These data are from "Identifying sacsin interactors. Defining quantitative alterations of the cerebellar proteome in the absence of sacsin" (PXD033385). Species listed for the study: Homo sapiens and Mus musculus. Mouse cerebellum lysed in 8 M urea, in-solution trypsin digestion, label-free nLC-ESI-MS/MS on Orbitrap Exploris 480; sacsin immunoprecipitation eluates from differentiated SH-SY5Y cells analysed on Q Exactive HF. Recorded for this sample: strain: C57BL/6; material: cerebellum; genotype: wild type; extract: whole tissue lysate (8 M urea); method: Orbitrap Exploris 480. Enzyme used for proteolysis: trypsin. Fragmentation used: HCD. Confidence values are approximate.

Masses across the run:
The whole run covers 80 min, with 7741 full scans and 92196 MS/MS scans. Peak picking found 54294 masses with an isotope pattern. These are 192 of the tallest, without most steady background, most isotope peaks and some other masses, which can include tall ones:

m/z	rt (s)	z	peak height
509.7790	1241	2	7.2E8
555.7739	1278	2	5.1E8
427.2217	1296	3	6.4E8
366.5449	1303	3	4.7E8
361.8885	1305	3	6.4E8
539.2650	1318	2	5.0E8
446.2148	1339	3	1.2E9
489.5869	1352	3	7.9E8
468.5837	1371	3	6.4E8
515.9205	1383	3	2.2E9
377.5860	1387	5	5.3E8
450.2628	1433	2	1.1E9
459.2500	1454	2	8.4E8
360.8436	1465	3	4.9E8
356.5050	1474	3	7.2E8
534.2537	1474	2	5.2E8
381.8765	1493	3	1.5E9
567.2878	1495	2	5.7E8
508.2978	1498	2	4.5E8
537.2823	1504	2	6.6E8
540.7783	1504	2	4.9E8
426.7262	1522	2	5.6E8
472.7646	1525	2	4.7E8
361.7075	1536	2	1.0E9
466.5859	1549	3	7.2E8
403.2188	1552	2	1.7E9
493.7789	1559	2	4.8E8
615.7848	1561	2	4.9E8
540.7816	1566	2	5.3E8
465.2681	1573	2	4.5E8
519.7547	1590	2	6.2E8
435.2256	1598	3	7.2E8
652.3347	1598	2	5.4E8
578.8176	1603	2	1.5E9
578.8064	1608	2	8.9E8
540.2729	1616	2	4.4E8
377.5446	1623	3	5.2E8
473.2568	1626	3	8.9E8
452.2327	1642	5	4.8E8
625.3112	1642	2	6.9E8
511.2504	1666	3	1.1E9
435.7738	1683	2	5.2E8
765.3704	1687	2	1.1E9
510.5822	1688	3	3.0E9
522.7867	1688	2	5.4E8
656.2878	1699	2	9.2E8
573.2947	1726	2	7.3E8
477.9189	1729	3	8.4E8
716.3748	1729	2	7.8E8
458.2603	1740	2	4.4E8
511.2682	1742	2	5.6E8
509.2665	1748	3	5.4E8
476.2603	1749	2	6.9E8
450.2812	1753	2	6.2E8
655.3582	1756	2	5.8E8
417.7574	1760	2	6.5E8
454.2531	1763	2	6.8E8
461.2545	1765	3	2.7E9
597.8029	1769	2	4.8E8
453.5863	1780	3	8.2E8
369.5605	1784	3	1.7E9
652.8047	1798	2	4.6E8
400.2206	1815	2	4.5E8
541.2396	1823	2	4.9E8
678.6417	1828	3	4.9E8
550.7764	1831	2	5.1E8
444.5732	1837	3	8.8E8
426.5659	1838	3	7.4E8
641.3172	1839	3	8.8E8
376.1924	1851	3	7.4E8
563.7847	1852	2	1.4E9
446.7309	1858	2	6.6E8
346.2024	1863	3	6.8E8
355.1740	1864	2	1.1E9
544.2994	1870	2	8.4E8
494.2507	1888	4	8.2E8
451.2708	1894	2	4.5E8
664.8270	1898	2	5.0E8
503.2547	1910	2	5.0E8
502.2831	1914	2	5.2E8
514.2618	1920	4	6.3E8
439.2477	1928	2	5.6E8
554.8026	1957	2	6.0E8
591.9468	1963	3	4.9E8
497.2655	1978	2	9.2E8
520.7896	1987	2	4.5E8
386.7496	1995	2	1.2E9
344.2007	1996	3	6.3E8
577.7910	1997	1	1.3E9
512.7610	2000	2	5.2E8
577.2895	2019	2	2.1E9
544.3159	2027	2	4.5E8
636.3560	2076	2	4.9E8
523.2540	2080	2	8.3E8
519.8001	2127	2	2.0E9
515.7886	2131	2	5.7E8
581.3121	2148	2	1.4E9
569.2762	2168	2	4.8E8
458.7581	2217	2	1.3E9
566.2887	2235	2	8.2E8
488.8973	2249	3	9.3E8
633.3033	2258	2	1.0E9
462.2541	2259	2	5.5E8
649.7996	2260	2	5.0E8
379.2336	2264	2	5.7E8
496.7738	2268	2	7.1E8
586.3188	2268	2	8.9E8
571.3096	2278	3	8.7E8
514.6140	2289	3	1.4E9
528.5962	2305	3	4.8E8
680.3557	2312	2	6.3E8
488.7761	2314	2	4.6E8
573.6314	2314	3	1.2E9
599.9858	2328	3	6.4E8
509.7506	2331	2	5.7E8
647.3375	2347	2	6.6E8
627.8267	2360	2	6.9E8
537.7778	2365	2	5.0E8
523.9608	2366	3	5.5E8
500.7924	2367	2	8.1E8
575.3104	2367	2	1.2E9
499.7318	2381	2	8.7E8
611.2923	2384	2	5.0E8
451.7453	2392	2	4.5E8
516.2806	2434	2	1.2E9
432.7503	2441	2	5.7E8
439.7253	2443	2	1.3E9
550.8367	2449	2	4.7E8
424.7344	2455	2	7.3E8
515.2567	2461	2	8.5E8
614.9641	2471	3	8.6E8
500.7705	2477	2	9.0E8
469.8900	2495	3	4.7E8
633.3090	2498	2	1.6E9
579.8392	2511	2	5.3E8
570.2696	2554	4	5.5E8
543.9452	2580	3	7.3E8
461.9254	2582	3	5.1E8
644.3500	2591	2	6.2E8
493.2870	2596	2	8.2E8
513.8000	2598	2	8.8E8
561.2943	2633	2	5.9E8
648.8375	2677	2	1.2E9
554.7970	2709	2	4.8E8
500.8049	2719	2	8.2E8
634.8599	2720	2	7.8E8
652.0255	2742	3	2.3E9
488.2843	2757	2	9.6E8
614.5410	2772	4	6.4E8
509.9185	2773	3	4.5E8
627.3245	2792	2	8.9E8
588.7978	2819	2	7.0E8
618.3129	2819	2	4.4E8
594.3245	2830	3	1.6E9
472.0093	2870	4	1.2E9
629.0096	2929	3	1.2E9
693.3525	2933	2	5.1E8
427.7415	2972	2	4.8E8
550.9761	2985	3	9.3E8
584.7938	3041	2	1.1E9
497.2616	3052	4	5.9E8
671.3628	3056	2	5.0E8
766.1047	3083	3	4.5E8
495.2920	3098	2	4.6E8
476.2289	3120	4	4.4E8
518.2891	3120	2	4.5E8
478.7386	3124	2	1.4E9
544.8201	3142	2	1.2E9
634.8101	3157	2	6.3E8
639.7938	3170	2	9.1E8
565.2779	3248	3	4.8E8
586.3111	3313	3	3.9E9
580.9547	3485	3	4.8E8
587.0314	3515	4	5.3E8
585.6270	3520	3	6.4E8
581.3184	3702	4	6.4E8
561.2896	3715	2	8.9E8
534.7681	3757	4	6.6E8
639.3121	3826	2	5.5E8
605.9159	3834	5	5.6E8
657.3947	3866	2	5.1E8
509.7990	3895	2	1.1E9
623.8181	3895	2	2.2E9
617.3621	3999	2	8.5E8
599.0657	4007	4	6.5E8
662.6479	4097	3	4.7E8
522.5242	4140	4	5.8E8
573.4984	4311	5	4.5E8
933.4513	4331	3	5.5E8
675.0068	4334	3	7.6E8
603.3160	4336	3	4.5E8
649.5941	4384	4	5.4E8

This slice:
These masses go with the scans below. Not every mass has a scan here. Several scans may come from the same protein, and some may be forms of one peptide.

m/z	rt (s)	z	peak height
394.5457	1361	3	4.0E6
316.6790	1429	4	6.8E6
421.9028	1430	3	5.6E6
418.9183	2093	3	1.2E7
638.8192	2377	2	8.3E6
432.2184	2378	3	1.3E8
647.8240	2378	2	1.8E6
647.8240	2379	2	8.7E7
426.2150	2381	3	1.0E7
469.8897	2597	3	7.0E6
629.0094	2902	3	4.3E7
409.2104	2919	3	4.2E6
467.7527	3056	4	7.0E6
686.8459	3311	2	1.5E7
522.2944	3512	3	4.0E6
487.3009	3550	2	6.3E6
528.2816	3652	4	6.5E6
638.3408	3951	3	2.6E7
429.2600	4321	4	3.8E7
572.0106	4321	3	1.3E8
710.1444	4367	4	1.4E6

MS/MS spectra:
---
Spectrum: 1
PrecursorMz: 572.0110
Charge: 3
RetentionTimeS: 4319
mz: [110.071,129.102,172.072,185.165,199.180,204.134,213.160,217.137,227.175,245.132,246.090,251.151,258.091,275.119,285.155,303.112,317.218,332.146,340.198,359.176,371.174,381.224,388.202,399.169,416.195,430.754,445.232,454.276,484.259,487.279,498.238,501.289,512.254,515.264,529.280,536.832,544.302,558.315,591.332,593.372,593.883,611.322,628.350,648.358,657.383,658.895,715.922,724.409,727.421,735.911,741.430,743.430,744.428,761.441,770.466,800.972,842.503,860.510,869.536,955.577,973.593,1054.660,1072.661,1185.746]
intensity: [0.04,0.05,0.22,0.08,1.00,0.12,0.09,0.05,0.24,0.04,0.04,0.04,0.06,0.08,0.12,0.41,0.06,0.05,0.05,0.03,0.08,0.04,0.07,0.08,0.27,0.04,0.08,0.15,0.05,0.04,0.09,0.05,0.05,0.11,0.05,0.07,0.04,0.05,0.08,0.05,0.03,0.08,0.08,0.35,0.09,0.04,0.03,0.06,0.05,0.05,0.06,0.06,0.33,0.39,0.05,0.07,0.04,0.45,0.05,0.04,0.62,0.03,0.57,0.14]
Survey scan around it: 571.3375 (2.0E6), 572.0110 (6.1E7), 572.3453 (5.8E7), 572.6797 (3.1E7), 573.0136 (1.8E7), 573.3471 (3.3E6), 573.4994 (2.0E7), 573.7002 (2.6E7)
Likeliest peptide: LLGNMIVIVLGHHLGK (almost certain, 99%)
Protein: Hemoglobin subunit beta-1 (Hbb-b1, P02088) (or a close relative)
Fragment matches:
- immonium H, 110.07
- y1-H2O, 129.10
- internal GN, 172.07
- internal IV-CO, 185.17
- a2, 199.18
- y2, 204.13
- internal IV, 213.16
- internal MI-CO, 217.14
- b2, 227.18
- internal MI, 245.13
- internal NM, 246.09
- internal HL, 251.15
- internal LGN, 285.16
- internal GNM, 303.11
- y3, 317.22
- internal GHH, 332.15
- internal NMI, 359.18
- y7(2+), 381.22
- internal LGNM, 416.20
- y8(2+), 430.75
- internal LGHH, 445.23
- y4, 454.28
- b5-NH3, 512.25
- b5, 529.28
- y10(2+), 536.83
- y5, 591.33
- y11(2+), 593.37
- y6, 648.36
- y12(2+), 658.90
- y13(2+), 715.92
- b7-NH3, 724.41
- y14-NH3(2+), 735.91
- b7, 741.43
- y14(2+), 744.43
- y7, 761.44
- y15(2+), 800.97
- y8, 860.51
- y9, 973.59
- y10, 1072.66
- y11, 1185.75

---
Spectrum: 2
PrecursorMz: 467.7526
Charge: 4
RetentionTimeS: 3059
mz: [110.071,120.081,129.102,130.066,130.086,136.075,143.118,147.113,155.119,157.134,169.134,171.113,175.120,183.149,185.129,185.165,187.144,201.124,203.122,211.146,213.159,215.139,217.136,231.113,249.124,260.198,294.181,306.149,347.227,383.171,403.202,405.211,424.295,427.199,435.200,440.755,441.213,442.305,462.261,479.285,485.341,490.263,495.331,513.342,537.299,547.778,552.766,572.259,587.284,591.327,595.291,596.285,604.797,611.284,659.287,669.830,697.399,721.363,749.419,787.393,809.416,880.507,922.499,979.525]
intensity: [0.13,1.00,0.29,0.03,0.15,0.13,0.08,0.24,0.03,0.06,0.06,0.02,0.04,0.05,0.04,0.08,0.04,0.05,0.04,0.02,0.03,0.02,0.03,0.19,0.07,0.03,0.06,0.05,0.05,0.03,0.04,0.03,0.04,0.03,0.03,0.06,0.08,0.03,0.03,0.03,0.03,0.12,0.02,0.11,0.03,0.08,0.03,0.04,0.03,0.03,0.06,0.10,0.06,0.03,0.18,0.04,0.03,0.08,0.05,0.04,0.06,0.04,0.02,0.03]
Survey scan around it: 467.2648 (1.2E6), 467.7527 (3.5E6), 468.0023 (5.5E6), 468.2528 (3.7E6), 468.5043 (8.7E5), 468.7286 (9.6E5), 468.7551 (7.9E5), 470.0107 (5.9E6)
Likeliest peptide: KVITAFNDGLN(-nh3)HLDSLK (more likely than not, 70%)
Protein: Hemoglobin subunit beta-1 (Hbb-b1, P02088) (or a close relative), if the peptide is right
Fragment matches:
- immonium H, 110.07
- immonium F, 120.08
- y1-H2O, 129.10
- y1-NH3, 130.09
- internal GL-CO, 143.12
- y1, 147.11
- internal GL, 171.11
- internal VI-CO, 185.17
- internal IT-CO, 187.14
- internal SL, 201.12
- b2-NH3, 211.15
- internal VI, 213.16
- internal IT, 215.14
- y2, 260.20
- y3, 347.23
- y7(2+), 405.21
- b4-H2O, 424.30
- b4, 442.31
- y4, 462.26
- y9(2+), 490.26
- b5-H2O, 495.33
- b5, 513.34
- y10(2+), 547.78
- y11-NH3(2+), 596.29
- y11(2+), 604.80
- y12-NH3(2+), 669.83
- y7, 809.42
- y8, 922.50
- y9, 979.53

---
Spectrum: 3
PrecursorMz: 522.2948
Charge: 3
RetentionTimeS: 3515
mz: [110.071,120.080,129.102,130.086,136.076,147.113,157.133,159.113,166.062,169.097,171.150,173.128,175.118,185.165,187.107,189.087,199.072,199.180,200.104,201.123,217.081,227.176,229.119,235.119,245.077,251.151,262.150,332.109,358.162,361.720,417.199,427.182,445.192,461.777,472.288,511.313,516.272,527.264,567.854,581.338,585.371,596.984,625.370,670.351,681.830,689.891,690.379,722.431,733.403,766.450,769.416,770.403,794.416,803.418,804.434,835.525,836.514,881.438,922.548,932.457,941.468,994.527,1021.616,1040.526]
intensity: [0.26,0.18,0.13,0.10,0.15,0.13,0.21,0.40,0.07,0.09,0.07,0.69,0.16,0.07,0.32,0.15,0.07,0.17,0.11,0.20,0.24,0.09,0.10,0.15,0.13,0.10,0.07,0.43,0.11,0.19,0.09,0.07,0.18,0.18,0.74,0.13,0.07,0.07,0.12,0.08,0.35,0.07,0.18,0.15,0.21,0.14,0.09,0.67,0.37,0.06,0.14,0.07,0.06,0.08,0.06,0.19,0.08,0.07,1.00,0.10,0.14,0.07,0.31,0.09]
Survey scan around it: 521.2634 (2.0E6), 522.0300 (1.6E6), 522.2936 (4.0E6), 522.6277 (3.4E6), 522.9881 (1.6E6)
Likeliest peptide: VSEDLVSIHLPLSR (almost certain, 99%)
Protein: E3 ubiquitin-protein ligase UBR1 (Ubr1, O70481)
Fragment matches:
- immonium H, 110.07
- a2, 159.11
- b2-H2O, 169.10
- internal SI-CO, 173.13
- y1, 175.12
- b2, 187.11
- internal SE-CO, 189.09
- internal SE-H2O, 199.07
- internal SI, 201.12
- internal SE, 217.08
- internal DL, 229.12
- internal ED, 245.08
- internal IH, 251.15
- y2, 262.15
- internal SED, 332.11
- internal EDL, 358.16
- y6(2+), 361.72
- internal SEDL, 445.19
- y8(2+), 461.78
- y4, 472.29
- y9(2+), 511.31
- y10(2+), 567.85
- y5, 585.37
- y11(2+), 625.37
- y12(2+), 689.89
- y6, 722.43
- y13(2+), 733.40
- y7, 835.53
- y8, 922.55
- y9, 1021.62

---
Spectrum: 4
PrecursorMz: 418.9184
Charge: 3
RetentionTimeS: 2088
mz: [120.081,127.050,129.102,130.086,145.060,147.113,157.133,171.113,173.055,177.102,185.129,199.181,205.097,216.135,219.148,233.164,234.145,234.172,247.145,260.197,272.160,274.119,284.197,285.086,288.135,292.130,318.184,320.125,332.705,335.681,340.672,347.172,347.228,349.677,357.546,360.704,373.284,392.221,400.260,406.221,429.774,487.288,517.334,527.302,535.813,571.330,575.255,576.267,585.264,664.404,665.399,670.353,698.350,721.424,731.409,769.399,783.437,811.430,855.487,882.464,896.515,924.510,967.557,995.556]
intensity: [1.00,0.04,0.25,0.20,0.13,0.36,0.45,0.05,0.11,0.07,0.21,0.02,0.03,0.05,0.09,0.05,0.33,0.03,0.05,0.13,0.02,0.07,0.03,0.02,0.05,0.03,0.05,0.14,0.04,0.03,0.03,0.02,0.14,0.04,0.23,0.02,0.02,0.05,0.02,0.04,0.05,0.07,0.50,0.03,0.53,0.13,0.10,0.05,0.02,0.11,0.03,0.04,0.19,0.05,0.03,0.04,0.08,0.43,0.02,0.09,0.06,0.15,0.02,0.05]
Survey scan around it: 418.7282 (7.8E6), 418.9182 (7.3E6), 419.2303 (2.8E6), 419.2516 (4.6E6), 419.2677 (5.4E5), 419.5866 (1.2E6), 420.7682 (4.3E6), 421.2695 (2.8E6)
Likeliest peptide: LAPDRESLLLK (almost certain, 99%)
Protein: Rho GTPase-activating protein 5 (Arhgap5, P97393)
Fragment matches:
- y1-H2O, 129.10
- y1-NH3, 130.09
- y1, 147.11
- a2, 157.13
- b2, 185.13
- y2, 260.20
- y9(3+), 357.55
- y3, 373.28
- y7(2+), 429.77
- y8(2+), 487.29
- y9-NH3(2+), 527.30
- y9(2+), 535.81
- y10(2+), 571.33
- internal PDRES, 585.26
- internal PDRESL, 698.35
- b8, 882.46
- a9, 967.56
- b9, 995.56
Probably mixed in: DGFVALSK/2 at m/z 418.73, with b2 173.06, y2 234.15, b3 320.13, y3 347.23, y5 517.33, y6 664.40, y7 721.42

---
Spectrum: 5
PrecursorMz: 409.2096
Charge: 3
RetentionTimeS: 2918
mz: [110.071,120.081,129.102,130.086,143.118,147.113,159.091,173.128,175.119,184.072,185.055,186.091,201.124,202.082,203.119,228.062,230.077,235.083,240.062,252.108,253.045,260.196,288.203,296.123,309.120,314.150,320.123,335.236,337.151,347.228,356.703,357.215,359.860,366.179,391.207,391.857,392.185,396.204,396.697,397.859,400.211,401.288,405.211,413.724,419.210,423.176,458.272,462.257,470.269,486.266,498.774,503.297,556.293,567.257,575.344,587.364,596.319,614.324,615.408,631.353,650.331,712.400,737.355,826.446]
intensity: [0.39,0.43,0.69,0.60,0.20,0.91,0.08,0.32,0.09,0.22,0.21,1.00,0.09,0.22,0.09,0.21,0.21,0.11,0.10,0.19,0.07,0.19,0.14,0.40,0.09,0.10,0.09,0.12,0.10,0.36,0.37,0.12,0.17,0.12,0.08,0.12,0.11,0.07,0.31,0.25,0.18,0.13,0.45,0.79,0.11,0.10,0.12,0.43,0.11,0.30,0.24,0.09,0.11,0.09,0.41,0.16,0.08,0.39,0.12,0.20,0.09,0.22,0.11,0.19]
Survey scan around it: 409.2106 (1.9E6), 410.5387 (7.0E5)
Likeliest peptide: NDGLNHLDSLK (almost certain, 99%)
Protein: Hemoglobin subunit beta-1 (Hbb-b1, P02088) (or a close relative)
Fragment matches:
- immonium H, 110.07
- y1-H2O, 129.10
- y1-NH3, 130.09
- y1, 147.11
- internal SL-CO, 173.13
- internal SL, 201.12
- a2, 202.08
- b2, 230.08
- internal NH, 252.11
- y2, 260.20
- y3, 347.23
- y6(2+), 356.70
- internal HLD, 366.18
- y7-NH3(2+), 405.21
- y7(2+), 413.72
- y4, 462.26
- y8(2+), 470.27
- y9(2+), 498.77
- y10(2+), 556.29
- y5, 575.34
- y6, 712.40
- y7, 826.45

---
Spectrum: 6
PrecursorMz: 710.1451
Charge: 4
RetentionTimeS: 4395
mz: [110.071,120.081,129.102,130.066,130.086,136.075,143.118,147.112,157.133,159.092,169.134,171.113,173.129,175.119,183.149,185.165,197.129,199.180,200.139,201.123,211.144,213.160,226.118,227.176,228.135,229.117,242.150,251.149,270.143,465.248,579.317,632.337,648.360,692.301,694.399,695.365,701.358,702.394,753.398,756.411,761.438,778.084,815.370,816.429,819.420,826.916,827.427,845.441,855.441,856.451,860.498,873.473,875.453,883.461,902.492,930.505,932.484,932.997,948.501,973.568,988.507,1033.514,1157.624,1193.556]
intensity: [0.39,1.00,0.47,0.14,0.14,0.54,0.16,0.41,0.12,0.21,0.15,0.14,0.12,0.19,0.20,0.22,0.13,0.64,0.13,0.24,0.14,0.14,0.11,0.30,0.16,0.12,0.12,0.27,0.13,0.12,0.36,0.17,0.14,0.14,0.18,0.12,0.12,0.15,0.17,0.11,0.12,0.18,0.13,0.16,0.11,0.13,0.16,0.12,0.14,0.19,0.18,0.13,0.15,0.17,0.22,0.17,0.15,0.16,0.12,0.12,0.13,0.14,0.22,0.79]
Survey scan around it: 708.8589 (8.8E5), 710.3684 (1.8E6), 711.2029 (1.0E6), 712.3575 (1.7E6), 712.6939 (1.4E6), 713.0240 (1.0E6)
Against scan 1, this peptide measures about 1123.54 Da heavier. Recurring here: that scan's y6, y7 and y8.
Likeliest peptide: LHVDPENFRLLGNM(ox)IVIVLGHHLGK (highly likely, 90%)
Protein: Hemoglobin subunit beta-1 (Hbb-b1, P02088) (or a close relative)
Fragment matches:
- immonium H, 110.07
- immonium F, 120.08
- y1-H2O, 129.10
- y1-NH3, 130.09
- y1, 147.11
- b2, 251.15
- b4, 465.25
- y6, 648.36
- b13(2+), 753.40
- y7, 761.44
- b14(2+), 826.92
- y8, 860.50
- b15(2+), 883.46
- b16(2+), 933.00

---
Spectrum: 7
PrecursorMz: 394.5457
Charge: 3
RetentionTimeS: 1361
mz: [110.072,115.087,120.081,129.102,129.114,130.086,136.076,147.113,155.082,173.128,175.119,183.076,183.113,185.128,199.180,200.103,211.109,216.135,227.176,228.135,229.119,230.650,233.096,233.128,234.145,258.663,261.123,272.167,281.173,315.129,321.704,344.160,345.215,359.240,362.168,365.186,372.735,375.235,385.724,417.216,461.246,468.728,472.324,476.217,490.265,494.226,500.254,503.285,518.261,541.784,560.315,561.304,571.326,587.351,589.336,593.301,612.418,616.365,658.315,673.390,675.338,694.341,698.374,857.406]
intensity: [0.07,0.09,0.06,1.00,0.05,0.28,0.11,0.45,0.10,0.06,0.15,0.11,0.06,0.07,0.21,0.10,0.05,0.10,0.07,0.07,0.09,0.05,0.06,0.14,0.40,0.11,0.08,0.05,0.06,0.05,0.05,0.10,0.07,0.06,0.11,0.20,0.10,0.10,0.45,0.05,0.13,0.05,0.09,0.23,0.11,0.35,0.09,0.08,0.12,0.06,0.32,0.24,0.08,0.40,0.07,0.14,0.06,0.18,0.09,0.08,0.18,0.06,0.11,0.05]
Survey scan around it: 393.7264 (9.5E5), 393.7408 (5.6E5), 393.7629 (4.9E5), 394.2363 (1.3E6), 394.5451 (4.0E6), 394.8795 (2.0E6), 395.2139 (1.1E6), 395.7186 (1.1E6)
Likeliest peptide: VKPYTVEMSK (almost certain, 99%)
Protein: COMM domain-containing protein 8 (Commd8, Q9CZG3)
Fragment matches:
- y1-H2O, 129.10
- y1-NH3, 130.09
- immonium Y, 136.08
- y1, 147.11
- y2-H2O, 216.14
- y2, 234.15
- internal PYT-H2O, 344.16
- internal PYT, 362.17
- y3, 365.19
- y8-H2O(2+), 468.73
- y4-H2O, 476.22
- internal KPYT, 490.27
- y4, 494.23
- b9(2+), 518.26
- y9(2+), 541.78
- b5-H2O, 571.33
- b5, 589.34
- y5, 593.30
- y6, 694.34
- y7, 857.41
Probably mixed in: AQDILAR/2 at m/z 393.73, with y1 175.12, b2 200.10, b3 315.13, y3 359.24, y4 472.32, y5 587.35

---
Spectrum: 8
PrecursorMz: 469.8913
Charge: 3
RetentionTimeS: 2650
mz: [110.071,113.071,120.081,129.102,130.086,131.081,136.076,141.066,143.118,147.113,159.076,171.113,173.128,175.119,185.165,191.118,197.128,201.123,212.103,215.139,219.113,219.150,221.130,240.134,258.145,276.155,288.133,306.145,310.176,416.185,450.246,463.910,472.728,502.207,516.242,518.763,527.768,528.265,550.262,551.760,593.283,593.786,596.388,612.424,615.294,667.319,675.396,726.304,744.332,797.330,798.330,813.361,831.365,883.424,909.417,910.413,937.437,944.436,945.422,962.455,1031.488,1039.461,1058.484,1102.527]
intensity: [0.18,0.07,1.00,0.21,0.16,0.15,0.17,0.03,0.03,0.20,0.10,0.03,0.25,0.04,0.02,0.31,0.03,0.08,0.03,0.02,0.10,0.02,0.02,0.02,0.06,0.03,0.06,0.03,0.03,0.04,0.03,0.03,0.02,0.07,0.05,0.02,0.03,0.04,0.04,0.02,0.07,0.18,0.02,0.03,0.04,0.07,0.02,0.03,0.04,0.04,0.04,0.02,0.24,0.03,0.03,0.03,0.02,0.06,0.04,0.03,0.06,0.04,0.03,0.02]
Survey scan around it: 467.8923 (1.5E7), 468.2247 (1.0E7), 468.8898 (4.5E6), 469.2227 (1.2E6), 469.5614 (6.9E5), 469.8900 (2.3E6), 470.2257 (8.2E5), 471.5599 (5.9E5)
Likeliest peptide: GTFASLSELHCDK (almost certain, 99%)
Protein: Hemoglobin subunit beta-1 (Hbb-b1, P02088) (or a close relative)
Fragment matches:
- immonium H, 110.07
- immonium F, 120.08
- y1-H2O, 129.10
- y1-NH3, 130.09
- a2, 131.08
- b2-H2O, 141.07
- y1, 147.11
- b2, 159.08
- internal SL-CO, 173.13
- internal FA-CO, 191.12
- internal SL, 201.12
- internal FA, 219.11
- b3-H2O, 288.13
- b3, 306.15
- y7(2+), 416.19
- y8(2+), 472.73
- y4, 502.21
- y9(2+), 516.24
- y10(2+), 551.76
- y5, 615.29
- y6, 744.33
- y7-H2O, 813.36
- y7, 831.37
- y9, 1031.49
- y10, 1102.53

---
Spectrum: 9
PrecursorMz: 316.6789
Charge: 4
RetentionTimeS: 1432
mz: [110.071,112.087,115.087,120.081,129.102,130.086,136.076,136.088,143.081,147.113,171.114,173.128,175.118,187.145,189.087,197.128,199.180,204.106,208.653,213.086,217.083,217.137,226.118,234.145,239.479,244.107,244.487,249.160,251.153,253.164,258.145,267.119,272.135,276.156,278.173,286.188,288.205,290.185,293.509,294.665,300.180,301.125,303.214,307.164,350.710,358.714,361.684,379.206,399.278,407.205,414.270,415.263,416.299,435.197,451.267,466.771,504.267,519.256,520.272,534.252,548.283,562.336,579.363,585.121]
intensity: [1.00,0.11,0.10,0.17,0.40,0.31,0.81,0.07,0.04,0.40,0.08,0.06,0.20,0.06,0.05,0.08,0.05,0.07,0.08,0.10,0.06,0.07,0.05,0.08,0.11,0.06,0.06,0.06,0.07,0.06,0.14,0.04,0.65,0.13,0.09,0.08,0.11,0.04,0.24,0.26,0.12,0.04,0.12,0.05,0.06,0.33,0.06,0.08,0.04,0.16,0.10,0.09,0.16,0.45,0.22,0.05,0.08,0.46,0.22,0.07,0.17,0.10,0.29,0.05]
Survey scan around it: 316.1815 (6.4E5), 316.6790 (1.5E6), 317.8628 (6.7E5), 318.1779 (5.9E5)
Likeliest peptide: RDYLHYIRK (almost certain, 99%)
Protein: Small ribosomal subunit protein uS17 (Rps11, P62281)
Fragment matches:
- immonium H, 110.07
- immonium R-NH3, 112.09
- y1-H2O, 129.10
- y1-NH3, 130.09
- immonium Y, 136.08
- y1, 147.11
- y3(2+), 208.65
- y5(3+), 239.48
- internal LH, 251.15
- b2, 272.14
- y2-NH3, 286.19
- y4(2+), 290.19
- y2, 303.21
- y5(2+), 358.71
- a3, 407.21
- y3, 416.30
- b3, 435.20
- b4, 548.28
- y4-NH3, 562.34
- y4, 579.36

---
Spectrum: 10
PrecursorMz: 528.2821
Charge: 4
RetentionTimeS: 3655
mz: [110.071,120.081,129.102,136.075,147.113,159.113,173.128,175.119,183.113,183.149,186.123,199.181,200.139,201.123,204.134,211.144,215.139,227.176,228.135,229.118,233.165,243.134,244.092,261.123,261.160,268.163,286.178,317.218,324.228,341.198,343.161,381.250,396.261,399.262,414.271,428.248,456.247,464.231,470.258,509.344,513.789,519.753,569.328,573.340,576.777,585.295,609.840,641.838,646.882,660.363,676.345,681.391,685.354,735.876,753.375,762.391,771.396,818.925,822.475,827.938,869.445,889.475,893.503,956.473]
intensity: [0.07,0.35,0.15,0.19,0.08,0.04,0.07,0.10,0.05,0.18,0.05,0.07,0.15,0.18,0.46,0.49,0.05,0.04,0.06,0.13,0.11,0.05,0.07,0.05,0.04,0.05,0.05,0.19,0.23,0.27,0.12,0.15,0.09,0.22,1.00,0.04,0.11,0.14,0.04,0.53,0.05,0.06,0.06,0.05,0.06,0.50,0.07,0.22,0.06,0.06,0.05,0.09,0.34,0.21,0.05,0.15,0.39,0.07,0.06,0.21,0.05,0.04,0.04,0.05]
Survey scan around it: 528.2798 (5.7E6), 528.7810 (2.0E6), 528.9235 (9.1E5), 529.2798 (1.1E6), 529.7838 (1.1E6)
Likeliest peptide: VENLLATSLLEMDHNRVR (almost certain, 99%)
Protein: Rho GTPase-activating protein 5 (Arhgap5, P97393)
Fragment matches:
- immonium H, 110.07
- y1, 175.12
- a2, 201.12
- b2, 229.12
- internal LAT-H2O, 268.16
- internal LAT, 286.18
- y5(2+), 341.20
- b3, 343.16
- internal LLAT, 399.26
- a4, 428.25
- b4, 456.25
- y7(2+), 464.23
- internal ENLL, 470.26
- y8-H2O(2+), 519.75
- b5, 569.33
- y9-NH3(2+), 576.78
- y9(2+), 585.30
- y10(2+), 641.84
- y11-H2O(2+), 676.35
- y5, 681.39
- y11(2+), 685.35
- y12(2+), 735.88
- y13-H2O(2+), 762.39
- y13(2+), 771.40
- y14-H2O(2+), 818.93
- y14(2+), 827.94

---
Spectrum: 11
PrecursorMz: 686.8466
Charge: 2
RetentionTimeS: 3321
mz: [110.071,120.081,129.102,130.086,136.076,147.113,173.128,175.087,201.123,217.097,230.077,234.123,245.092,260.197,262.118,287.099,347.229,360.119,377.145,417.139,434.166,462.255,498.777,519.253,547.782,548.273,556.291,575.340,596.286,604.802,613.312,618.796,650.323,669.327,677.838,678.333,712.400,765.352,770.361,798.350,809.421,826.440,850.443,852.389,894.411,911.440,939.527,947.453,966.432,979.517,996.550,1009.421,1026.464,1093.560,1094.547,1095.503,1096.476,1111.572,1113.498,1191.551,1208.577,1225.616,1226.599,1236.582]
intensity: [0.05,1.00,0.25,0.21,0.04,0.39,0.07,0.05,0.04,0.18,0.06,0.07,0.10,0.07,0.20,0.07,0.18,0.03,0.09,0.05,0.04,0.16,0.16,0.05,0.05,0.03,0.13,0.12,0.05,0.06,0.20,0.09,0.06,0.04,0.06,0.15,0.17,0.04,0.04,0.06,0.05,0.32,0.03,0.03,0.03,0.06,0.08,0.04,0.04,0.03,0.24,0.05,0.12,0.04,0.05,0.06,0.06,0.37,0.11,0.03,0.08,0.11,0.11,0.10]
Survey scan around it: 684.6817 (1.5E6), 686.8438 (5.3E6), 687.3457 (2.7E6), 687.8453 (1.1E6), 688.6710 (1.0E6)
Relative to scan 5, the neutral mass is about 147.07 Da heavier. The peaks in common include that scan's y2, y3, y4, y5, y6, y7, y9(2+) and y10(2+). Shifted by that mass: scan 5's b2 to 377.15 (b3 here).
Likeliest peptide: FNDGLNHLDSLK (almost certain, 99%)
Protein: Hemoglobin subunit beta-1 (Hbb-b1, P02088) (or a close relative)
Fragment matches:
- immonium H, 110.07
- immonium F, 120.08
- y1-H2O, 129.10
- y1-NH3, 130.09
- y1, 147.11
- internal SL-CO, 173.13
- internal SL, 201.12
- internal ND, 230.08
- a2, 234.12
- b2-NH3, 245.09
- y2, 260.20
- b2, 262.12
- internal NDG, 287.10
- y3, 347.23
- b3-NH3, 360.12
- b3, 377.15
- b4-NH3, 417.14
- b4, 434.17
- y4, 462.26
- y9(2+), 498.78
- y10-NH3(2+), 547.78
- y10(2+), 556.29
- y5, 575.34
- y11-NH3(2+), 604.80
- y11(2+), 613.31
- p-H2O(2+), 677.84
- p-NH3(2+), 678.33
- y6, 712.40
- a7, 770.36
- b7, 798.35
- y7-NH3, 809.42
- y7, 826.44
- b8-NH3, 894.41
- b8, 911.44
- y8, 939.53
- y9-NH3, 979.52
- y9, 996.55
- b9, 1026.46
- y10-H2O, 1093.56
- y10-NH3, 1094.55
- b10-NH3, 1096.48
- y10, 1111.57
- b10, 1113.50
- b11-H2O, 1208.58
- y11, 1225.62

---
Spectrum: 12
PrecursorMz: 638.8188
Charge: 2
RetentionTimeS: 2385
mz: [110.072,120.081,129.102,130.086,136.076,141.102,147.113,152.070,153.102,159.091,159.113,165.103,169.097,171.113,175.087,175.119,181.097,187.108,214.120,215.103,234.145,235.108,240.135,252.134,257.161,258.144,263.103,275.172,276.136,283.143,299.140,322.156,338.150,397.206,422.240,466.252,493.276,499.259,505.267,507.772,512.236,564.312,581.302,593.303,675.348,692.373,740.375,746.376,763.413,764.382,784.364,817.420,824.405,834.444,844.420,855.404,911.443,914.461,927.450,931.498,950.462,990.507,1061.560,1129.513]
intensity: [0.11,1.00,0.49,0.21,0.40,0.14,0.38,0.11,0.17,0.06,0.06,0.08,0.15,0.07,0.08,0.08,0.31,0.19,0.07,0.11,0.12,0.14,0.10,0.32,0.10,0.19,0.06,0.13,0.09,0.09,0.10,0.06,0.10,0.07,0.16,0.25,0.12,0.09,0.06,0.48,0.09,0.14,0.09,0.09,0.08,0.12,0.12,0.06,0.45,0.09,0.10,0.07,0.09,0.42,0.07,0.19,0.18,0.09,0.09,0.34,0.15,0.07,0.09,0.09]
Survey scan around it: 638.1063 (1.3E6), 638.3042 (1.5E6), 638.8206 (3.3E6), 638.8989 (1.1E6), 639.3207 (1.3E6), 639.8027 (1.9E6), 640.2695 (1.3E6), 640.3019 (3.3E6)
Likeliest peptide: DFT(-h2o)PAAQAAFQK (highly likely, 90%)
Protein: Hemoglobin subunit beta-1 (Hbb-b1, P02088) (or a close relative)
Fragment matches:
- immonium F, 120.08
- y1-H2O, 129.10
- y1-NH3, 130.09
- internal PA-CO, 141.10
- y1, 147.11
- internal T(-h2o)P-CO, 153.10
- internal PA, 169.10
- internal T(-h2o)P, 181.10
- a2, 235.11
- internal PAA, 240.14
- internal T(-h2o)PA, 252.13
- y2-H2O, 257.16
- y2-NH3, 258.14
- b2, 263.10
- y2, 275.17
- internal FQ, 276.14
- y3, 422.24
- y9(2+), 466.25
- y4, 493.28
- y10-NH3(2+), 499.26
- y10(2+), 507.77
- y5, 564.31
- y11(2+), 581.30
- y6-NH3, 675.35
- y6, 692.37
- y7-NH3, 746.38
- y7, 763.41
- b8, 784.36
- y8-NH3, 817.42
- y8, 834.44
- b9, 855.40
- y9, 931.50

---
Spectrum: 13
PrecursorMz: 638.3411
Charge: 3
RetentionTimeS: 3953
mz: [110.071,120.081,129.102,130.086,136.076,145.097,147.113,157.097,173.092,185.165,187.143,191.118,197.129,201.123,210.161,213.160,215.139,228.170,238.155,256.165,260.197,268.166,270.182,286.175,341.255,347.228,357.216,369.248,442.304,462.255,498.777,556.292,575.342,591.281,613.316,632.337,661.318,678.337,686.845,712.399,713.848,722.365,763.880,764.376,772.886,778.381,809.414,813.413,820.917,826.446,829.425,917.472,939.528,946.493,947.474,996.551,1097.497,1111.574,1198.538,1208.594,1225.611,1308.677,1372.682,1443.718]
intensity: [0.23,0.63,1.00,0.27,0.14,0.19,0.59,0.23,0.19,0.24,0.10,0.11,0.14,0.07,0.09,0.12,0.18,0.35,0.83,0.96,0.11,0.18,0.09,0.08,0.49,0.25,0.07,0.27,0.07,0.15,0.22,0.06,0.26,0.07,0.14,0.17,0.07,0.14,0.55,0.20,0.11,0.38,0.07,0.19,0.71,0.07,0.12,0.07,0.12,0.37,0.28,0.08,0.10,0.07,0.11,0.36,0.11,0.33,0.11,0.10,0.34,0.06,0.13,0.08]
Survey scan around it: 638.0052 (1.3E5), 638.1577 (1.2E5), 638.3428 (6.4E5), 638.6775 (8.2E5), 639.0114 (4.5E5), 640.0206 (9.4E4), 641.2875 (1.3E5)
Compared with scan 11, the neutral mass is about 540.32 Da heavier. Recurring here: scan 11's y7, y8, y9, y9(2+), y10, y10(2+), y11 and y11(2+). Moved by the same mass: that scan's b3 to 917.47 (b8 here).
Likeliest peptide: (fo)-KVITAFNDGLNHLDSLK (more likely than not, 80%); alternatively K(fo)VITAFNDGLNHLDSLK (less likely, 10%)
These differ only in where the modification sits.
Protein: Hemoglobin subunit beta-1 (Hbb-b1, P02088) (or a close relative)
Fragment matches (first sequence):
- immonium H, 110.07
- immonium F, 120.08
- a1, 129.10
- y1-NH3, 130.09
- internal TA-CO, 145.10
- y1, 147.11
- b1, 157.10
- internal TA, 173.09
- internal VI-CO, 185.17
- internal IT-CO, 187.14
- internal IT-H2O, 197.13
- internal SL, 201.12
- internal VI, 213.16
- internal IT, 215.14
- a2, 228.17
- b2-H2O, 238.16
- b2, 256.17
- y2, 260.20
- internal ITA-H2O, 268.17
- internal ITA, 286.18
- a3, 341.26
- y3, 347.23
- b3, 369.25
- y4, 462.26
- y9(2+), 498.78
- y10(2+), 556.29
- y5, 575.34
- y11(2+), 613.32
- p-H2O(3+), 632.34
- y12-NH3(2+), 678.34
- y12(2+), 686.85
- y6, 712.40
- y13-NH3(2+), 713.85
- y13(2+), 722.37
- y14-H2O(2+), 763.88
- y14-NH3(2+), 764.38
- y14(2+), 772.89
- y7-NH3, 809.41
- y15-NH3(2+), 820.92
- y7, 826.45
- y15(2+), 829.43
- b8, 917.47
- y8, 939.53
- y9, 996.55
- y10, 1111.57
- y11-NH3, 1208.59
- y11, 1225.61
- y12, 1372.68
- y13, 1443.72

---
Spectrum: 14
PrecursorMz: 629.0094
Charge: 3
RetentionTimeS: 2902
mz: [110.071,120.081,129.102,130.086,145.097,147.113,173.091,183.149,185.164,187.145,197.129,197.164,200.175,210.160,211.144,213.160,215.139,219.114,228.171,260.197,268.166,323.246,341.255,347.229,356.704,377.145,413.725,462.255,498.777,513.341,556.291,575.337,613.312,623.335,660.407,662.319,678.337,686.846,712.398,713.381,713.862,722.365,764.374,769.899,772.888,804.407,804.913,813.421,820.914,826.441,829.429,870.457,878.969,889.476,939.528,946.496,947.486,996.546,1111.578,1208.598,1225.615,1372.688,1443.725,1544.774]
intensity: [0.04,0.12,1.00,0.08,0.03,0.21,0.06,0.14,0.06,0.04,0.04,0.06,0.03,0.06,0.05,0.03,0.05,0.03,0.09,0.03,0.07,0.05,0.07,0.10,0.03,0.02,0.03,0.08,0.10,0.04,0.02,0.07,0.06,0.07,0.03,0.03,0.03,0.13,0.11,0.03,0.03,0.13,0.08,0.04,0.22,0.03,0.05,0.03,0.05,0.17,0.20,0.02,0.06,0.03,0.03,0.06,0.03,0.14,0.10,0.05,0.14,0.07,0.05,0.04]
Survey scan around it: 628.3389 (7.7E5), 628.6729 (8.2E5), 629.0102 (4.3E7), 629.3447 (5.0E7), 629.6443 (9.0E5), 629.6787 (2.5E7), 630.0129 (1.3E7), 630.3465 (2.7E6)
Compared with scan 11, this peptide measures about 512.33 Da heavier. Shared peaks include scan 11's y7, y8, y9, y9(2+), y10, y10(2+), y11 and y11(2+). Moved by the same mass: that scan's b3 to 889.48 (b8 here), b4 to 946.50 (b9 here).
Likeliest peptide: KVITAFNDGLNHLDSLK (almost certain, 99%)
Protein: Hemoglobin subunit beta-1 (Hbb-b1, P02088) (or a close relative)
Fragment matches:
- immonium H, 110.07
- immonium F, 120.08
- y1-H2O, 129.10
- y1-NH3, 130.09
- internal TA-CO, 145.10
- y1, 147.11
- internal TA, 173.09
- internal VI-CO, 185.16
- internal IT-CO, 187.15
- internal IT-H2O, 197.13
- a2, 200.18
- b2-H2O, 210.16
- b2-NH3, 211.14
- internal VI, 213.16
- internal IT, 215.14
- internal AF, 219.11
- b2, 228.17
- y2, 260.20
- b3-H2O, 323.25
- b3, 341.26
- y3, 347.23
- y6(2+), 356.70
- internal FND, 377.15
- y7(2+), 413.73
- y4, 462.26
- y9(2+), 498.78
- b5, 513.34
- y10(2+), 556.29
- y5, 575.34
- y11(2+), 613.31
- p-NH3(3+), 623.34
- b6, 660.41
- y12-NH3(2+), 678.34
- y12(2+), 686.85
- y6, 712.40
- y13(2+), 722.37
- y14-NH3(2+), 764.37
- b14(2+), 769.90
- y14(2+), 772.89
- b15-H2O(2+), 804.41
- b15-NH3(2+), 804.91
- b15(2+), 813.42
- y15-NH3(2+), 820.91
- y7, 826.44
- y15(2+), 829.43
- y16-NH3(2+), 870.46
- y16(2+), 878.97
- b8, 889.48
- y8, 939.53
- b9, 946.50
- y9, 996.55
- y10, 1111.58
- y11-NH3, 1208.60
- y11, 1225.62
- y12, 1372.69
- y13, 1443.73
- y14, 1544.77

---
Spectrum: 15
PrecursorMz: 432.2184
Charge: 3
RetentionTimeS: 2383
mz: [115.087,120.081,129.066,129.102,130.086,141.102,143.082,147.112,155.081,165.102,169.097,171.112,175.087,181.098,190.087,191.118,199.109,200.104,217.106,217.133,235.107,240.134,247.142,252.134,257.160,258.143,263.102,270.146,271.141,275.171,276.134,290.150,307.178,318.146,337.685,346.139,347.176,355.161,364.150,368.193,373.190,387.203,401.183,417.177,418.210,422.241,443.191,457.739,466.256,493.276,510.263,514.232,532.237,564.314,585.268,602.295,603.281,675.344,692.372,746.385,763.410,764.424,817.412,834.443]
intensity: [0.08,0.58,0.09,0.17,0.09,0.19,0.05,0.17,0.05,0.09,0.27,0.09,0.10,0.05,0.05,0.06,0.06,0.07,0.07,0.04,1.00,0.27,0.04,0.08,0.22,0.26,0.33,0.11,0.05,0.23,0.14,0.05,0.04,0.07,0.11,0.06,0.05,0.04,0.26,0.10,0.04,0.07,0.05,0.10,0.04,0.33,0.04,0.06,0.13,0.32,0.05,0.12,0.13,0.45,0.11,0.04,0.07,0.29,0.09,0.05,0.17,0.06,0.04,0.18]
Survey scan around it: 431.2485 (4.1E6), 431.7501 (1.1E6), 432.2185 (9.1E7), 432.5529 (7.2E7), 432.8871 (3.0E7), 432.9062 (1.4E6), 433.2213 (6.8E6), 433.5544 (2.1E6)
Against scan 12, the neutral mass is about 18.01 Da heavier. Shared peaks include that scan's y2, y3, y4, y5, y6, y7, y8 and y9(2+).
Likeliest peptide: DFTPAAQAAFQK (almost certain, 99%)
Protein: Hemoglobin subunit beta-1 (Hbb-b1, P02088) (or a close relative)
Fragment matches:
- internal AA-CO, 115.09
- immonium F, 120.08
- y1-H2O, 129.10
- y1-NH3, 130.09
- internal PA-CO, 141.10
- internal AA, 143.08
- y1, 147.11
- internal PA, 169.10
- internal TP-CO, 171.11
- internal TP-H2O, 181.10
- internal TP, 199.11
- internal AQ, 200.10
- a2, 235.11
- internal PAA, 240.13
- y4(2+), 247.14
- internal TPA-H2O, 252.13
- y2-H2O, 257.16
- y2-NH3, 258.14
- b2, 263.10
- internal TPA, 270.15
- internal AAQ, 271.14
- y2, 275.17
- internal FQ, 276.13
- internal AAF, 290.15
- b3-H2O, 346.14
- b3, 364.15
- internal PAAQ, 368.19
- internal QAAF, 418.21
- y3, 422.24
- b4-H2O, 443.19
- y9-NH3(2+), 457.74
- y9(2+), 466.26
- y4, 493.28
- internal PAAQAA, 510.26
- b5-H2O, 514.23
- b5, 532.24
- y5, 564.31
- b6-H2O, 585.27
- b6, 603.28
- y6-NH3, 675.34
- y6, 692.37
- y7-NH3, 746.39
- y7, 763.41
- y8-NH3, 817.41
- y8, 834.44

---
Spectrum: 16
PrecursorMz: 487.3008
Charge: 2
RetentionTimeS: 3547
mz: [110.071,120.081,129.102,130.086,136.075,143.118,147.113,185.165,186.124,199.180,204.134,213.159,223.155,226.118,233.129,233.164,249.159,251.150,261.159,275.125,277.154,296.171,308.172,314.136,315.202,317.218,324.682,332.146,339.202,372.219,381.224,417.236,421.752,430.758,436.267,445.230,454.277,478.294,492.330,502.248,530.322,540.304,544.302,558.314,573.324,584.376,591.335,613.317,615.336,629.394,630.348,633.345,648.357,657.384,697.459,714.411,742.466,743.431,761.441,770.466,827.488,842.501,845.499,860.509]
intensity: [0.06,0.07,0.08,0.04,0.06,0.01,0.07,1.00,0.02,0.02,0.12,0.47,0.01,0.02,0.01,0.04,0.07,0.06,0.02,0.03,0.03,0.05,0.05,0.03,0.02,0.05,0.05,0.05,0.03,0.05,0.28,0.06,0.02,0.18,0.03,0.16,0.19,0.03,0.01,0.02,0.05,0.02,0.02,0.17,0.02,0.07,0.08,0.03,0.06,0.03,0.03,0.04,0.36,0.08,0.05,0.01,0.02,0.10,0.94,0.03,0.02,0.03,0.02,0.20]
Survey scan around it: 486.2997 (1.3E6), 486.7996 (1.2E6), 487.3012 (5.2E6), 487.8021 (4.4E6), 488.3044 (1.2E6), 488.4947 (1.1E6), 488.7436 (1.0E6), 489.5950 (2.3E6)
Relative to scan 1, this peptide measures about 740.42 Da lighter. Recurring here: scan 1's y3, y4, y5, y6, y7, y7(2+), y8 and y8(2+).
Likeliest peptide: IVLGHHLGK (almost certain, 99%)
Protein: Hemoglobin subunit beta-1 (Hbb-b1, P02088) (or a close relative)
Fragment matches:
- immonium H, 110.07
- y1-H2O, 129.10
- y1-NH3, 130.09
- y1, 147.11
- a2, 185.17
- y2-H2O, 186.12
- y2, 204.13
- b2, 213.16
- internal HL-CO, 223.16
- internal HL, 251.15
- internal HH, 275.13
- y5(2+), 296.17
- internal LGH, 308.17
- y3, 317.22
- y6(2+), 324.68
- internal GHH, 332.15
- y7(2+), 381.22
- y8(2+), 430.76
- y4-H2O, 436.27
- internal LGHH, 445.23
- y4, 454.28
- p-H2O(2+), 478.29
- y5, 591.34
- y6, 648.36
- b6, 657.38
- a7, 742.47
- y7, 761.44
- b7, 770.47
- b8, 827.49
- y8, 860.51

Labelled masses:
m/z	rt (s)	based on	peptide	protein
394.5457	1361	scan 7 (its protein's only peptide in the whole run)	VKPYTVEMSK	Commd8 (rests on one peptide)
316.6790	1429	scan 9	RDYLHYIRK	Rps11
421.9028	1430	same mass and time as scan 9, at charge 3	RDYLHYIRK	Rps11
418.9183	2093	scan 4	LAPDRESLLLK	Arhgap5
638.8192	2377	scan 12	DFT(-h2o)PAAQAAFQK	Hbb-b1 (or a close relative)
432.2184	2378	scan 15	DFTPAAQAAFQK	Hbb-b1 (or a close relative)
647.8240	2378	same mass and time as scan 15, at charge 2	DFTPAAQAAFQK	Hbb-b1 (or a close relative)
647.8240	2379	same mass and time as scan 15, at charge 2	DFTPAAQAAFQK	Hbb-b1 (or a close relative)
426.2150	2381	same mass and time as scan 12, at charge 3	DFT(-h2o)PAAQAAFQK	Hbb-b1 (or a close relative)
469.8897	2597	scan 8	GTFASLSELHCDK	Hbb-b1 (or a close relative)
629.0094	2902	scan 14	KVITAFNDGLNHLDSLK	Hbb-b1 (or a close relative)
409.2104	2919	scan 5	NDGLNHLDSLK	Hbb-b1 (or a close relative)
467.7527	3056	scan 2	KVITAFNDGLN(-nh3)HLDSLK (uncertain)	Hbb-b1 (or a close relative), if the peptide is right
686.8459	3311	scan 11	FNDGLNHLDSLK	Hbb-b1 (or a close relative)
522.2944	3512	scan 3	VSEDLVSIHLPLSR	Ubr1
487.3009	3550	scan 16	IVLGHHLGK	Hbb-b1 (or a close relative)
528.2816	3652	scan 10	VENLLATSLLEMDHNRVR	Arhgap5
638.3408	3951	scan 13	(fo)-KVITAFNDGLNHLDSLK (site uncertain)	Hbb-b1 (or a close relative)
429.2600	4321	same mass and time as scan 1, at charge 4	LLGNMIVIVLGHHLGK	Hbb-b1 (or a close relative)
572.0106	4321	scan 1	LLGNMIVIVLGHHLGK	Hbb-b1 (or a close relative)
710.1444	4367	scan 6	LHVDPENFRLLGNM(ox)IVIVLGHHLGK	Hbb-b1 (or a close relative)

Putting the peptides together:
- Scans 1, 5, 6, 8, 11, 12, 13, 14, 15 and 16: 8 peptides of Hemoglobin subunit beta-1 (Hbb-b1, P02088). These scans cover residues 67-133 of its 147 residues. 3 of the peptides could also come from a close relative. Scan 2 may belong here too.
- Scans 4 and 10: 2 peptides of Rho GTPase-activating protein 5 (Arhgap5, P97393). These scans cover residues 534-544 and 568-585 of its 1503 residues.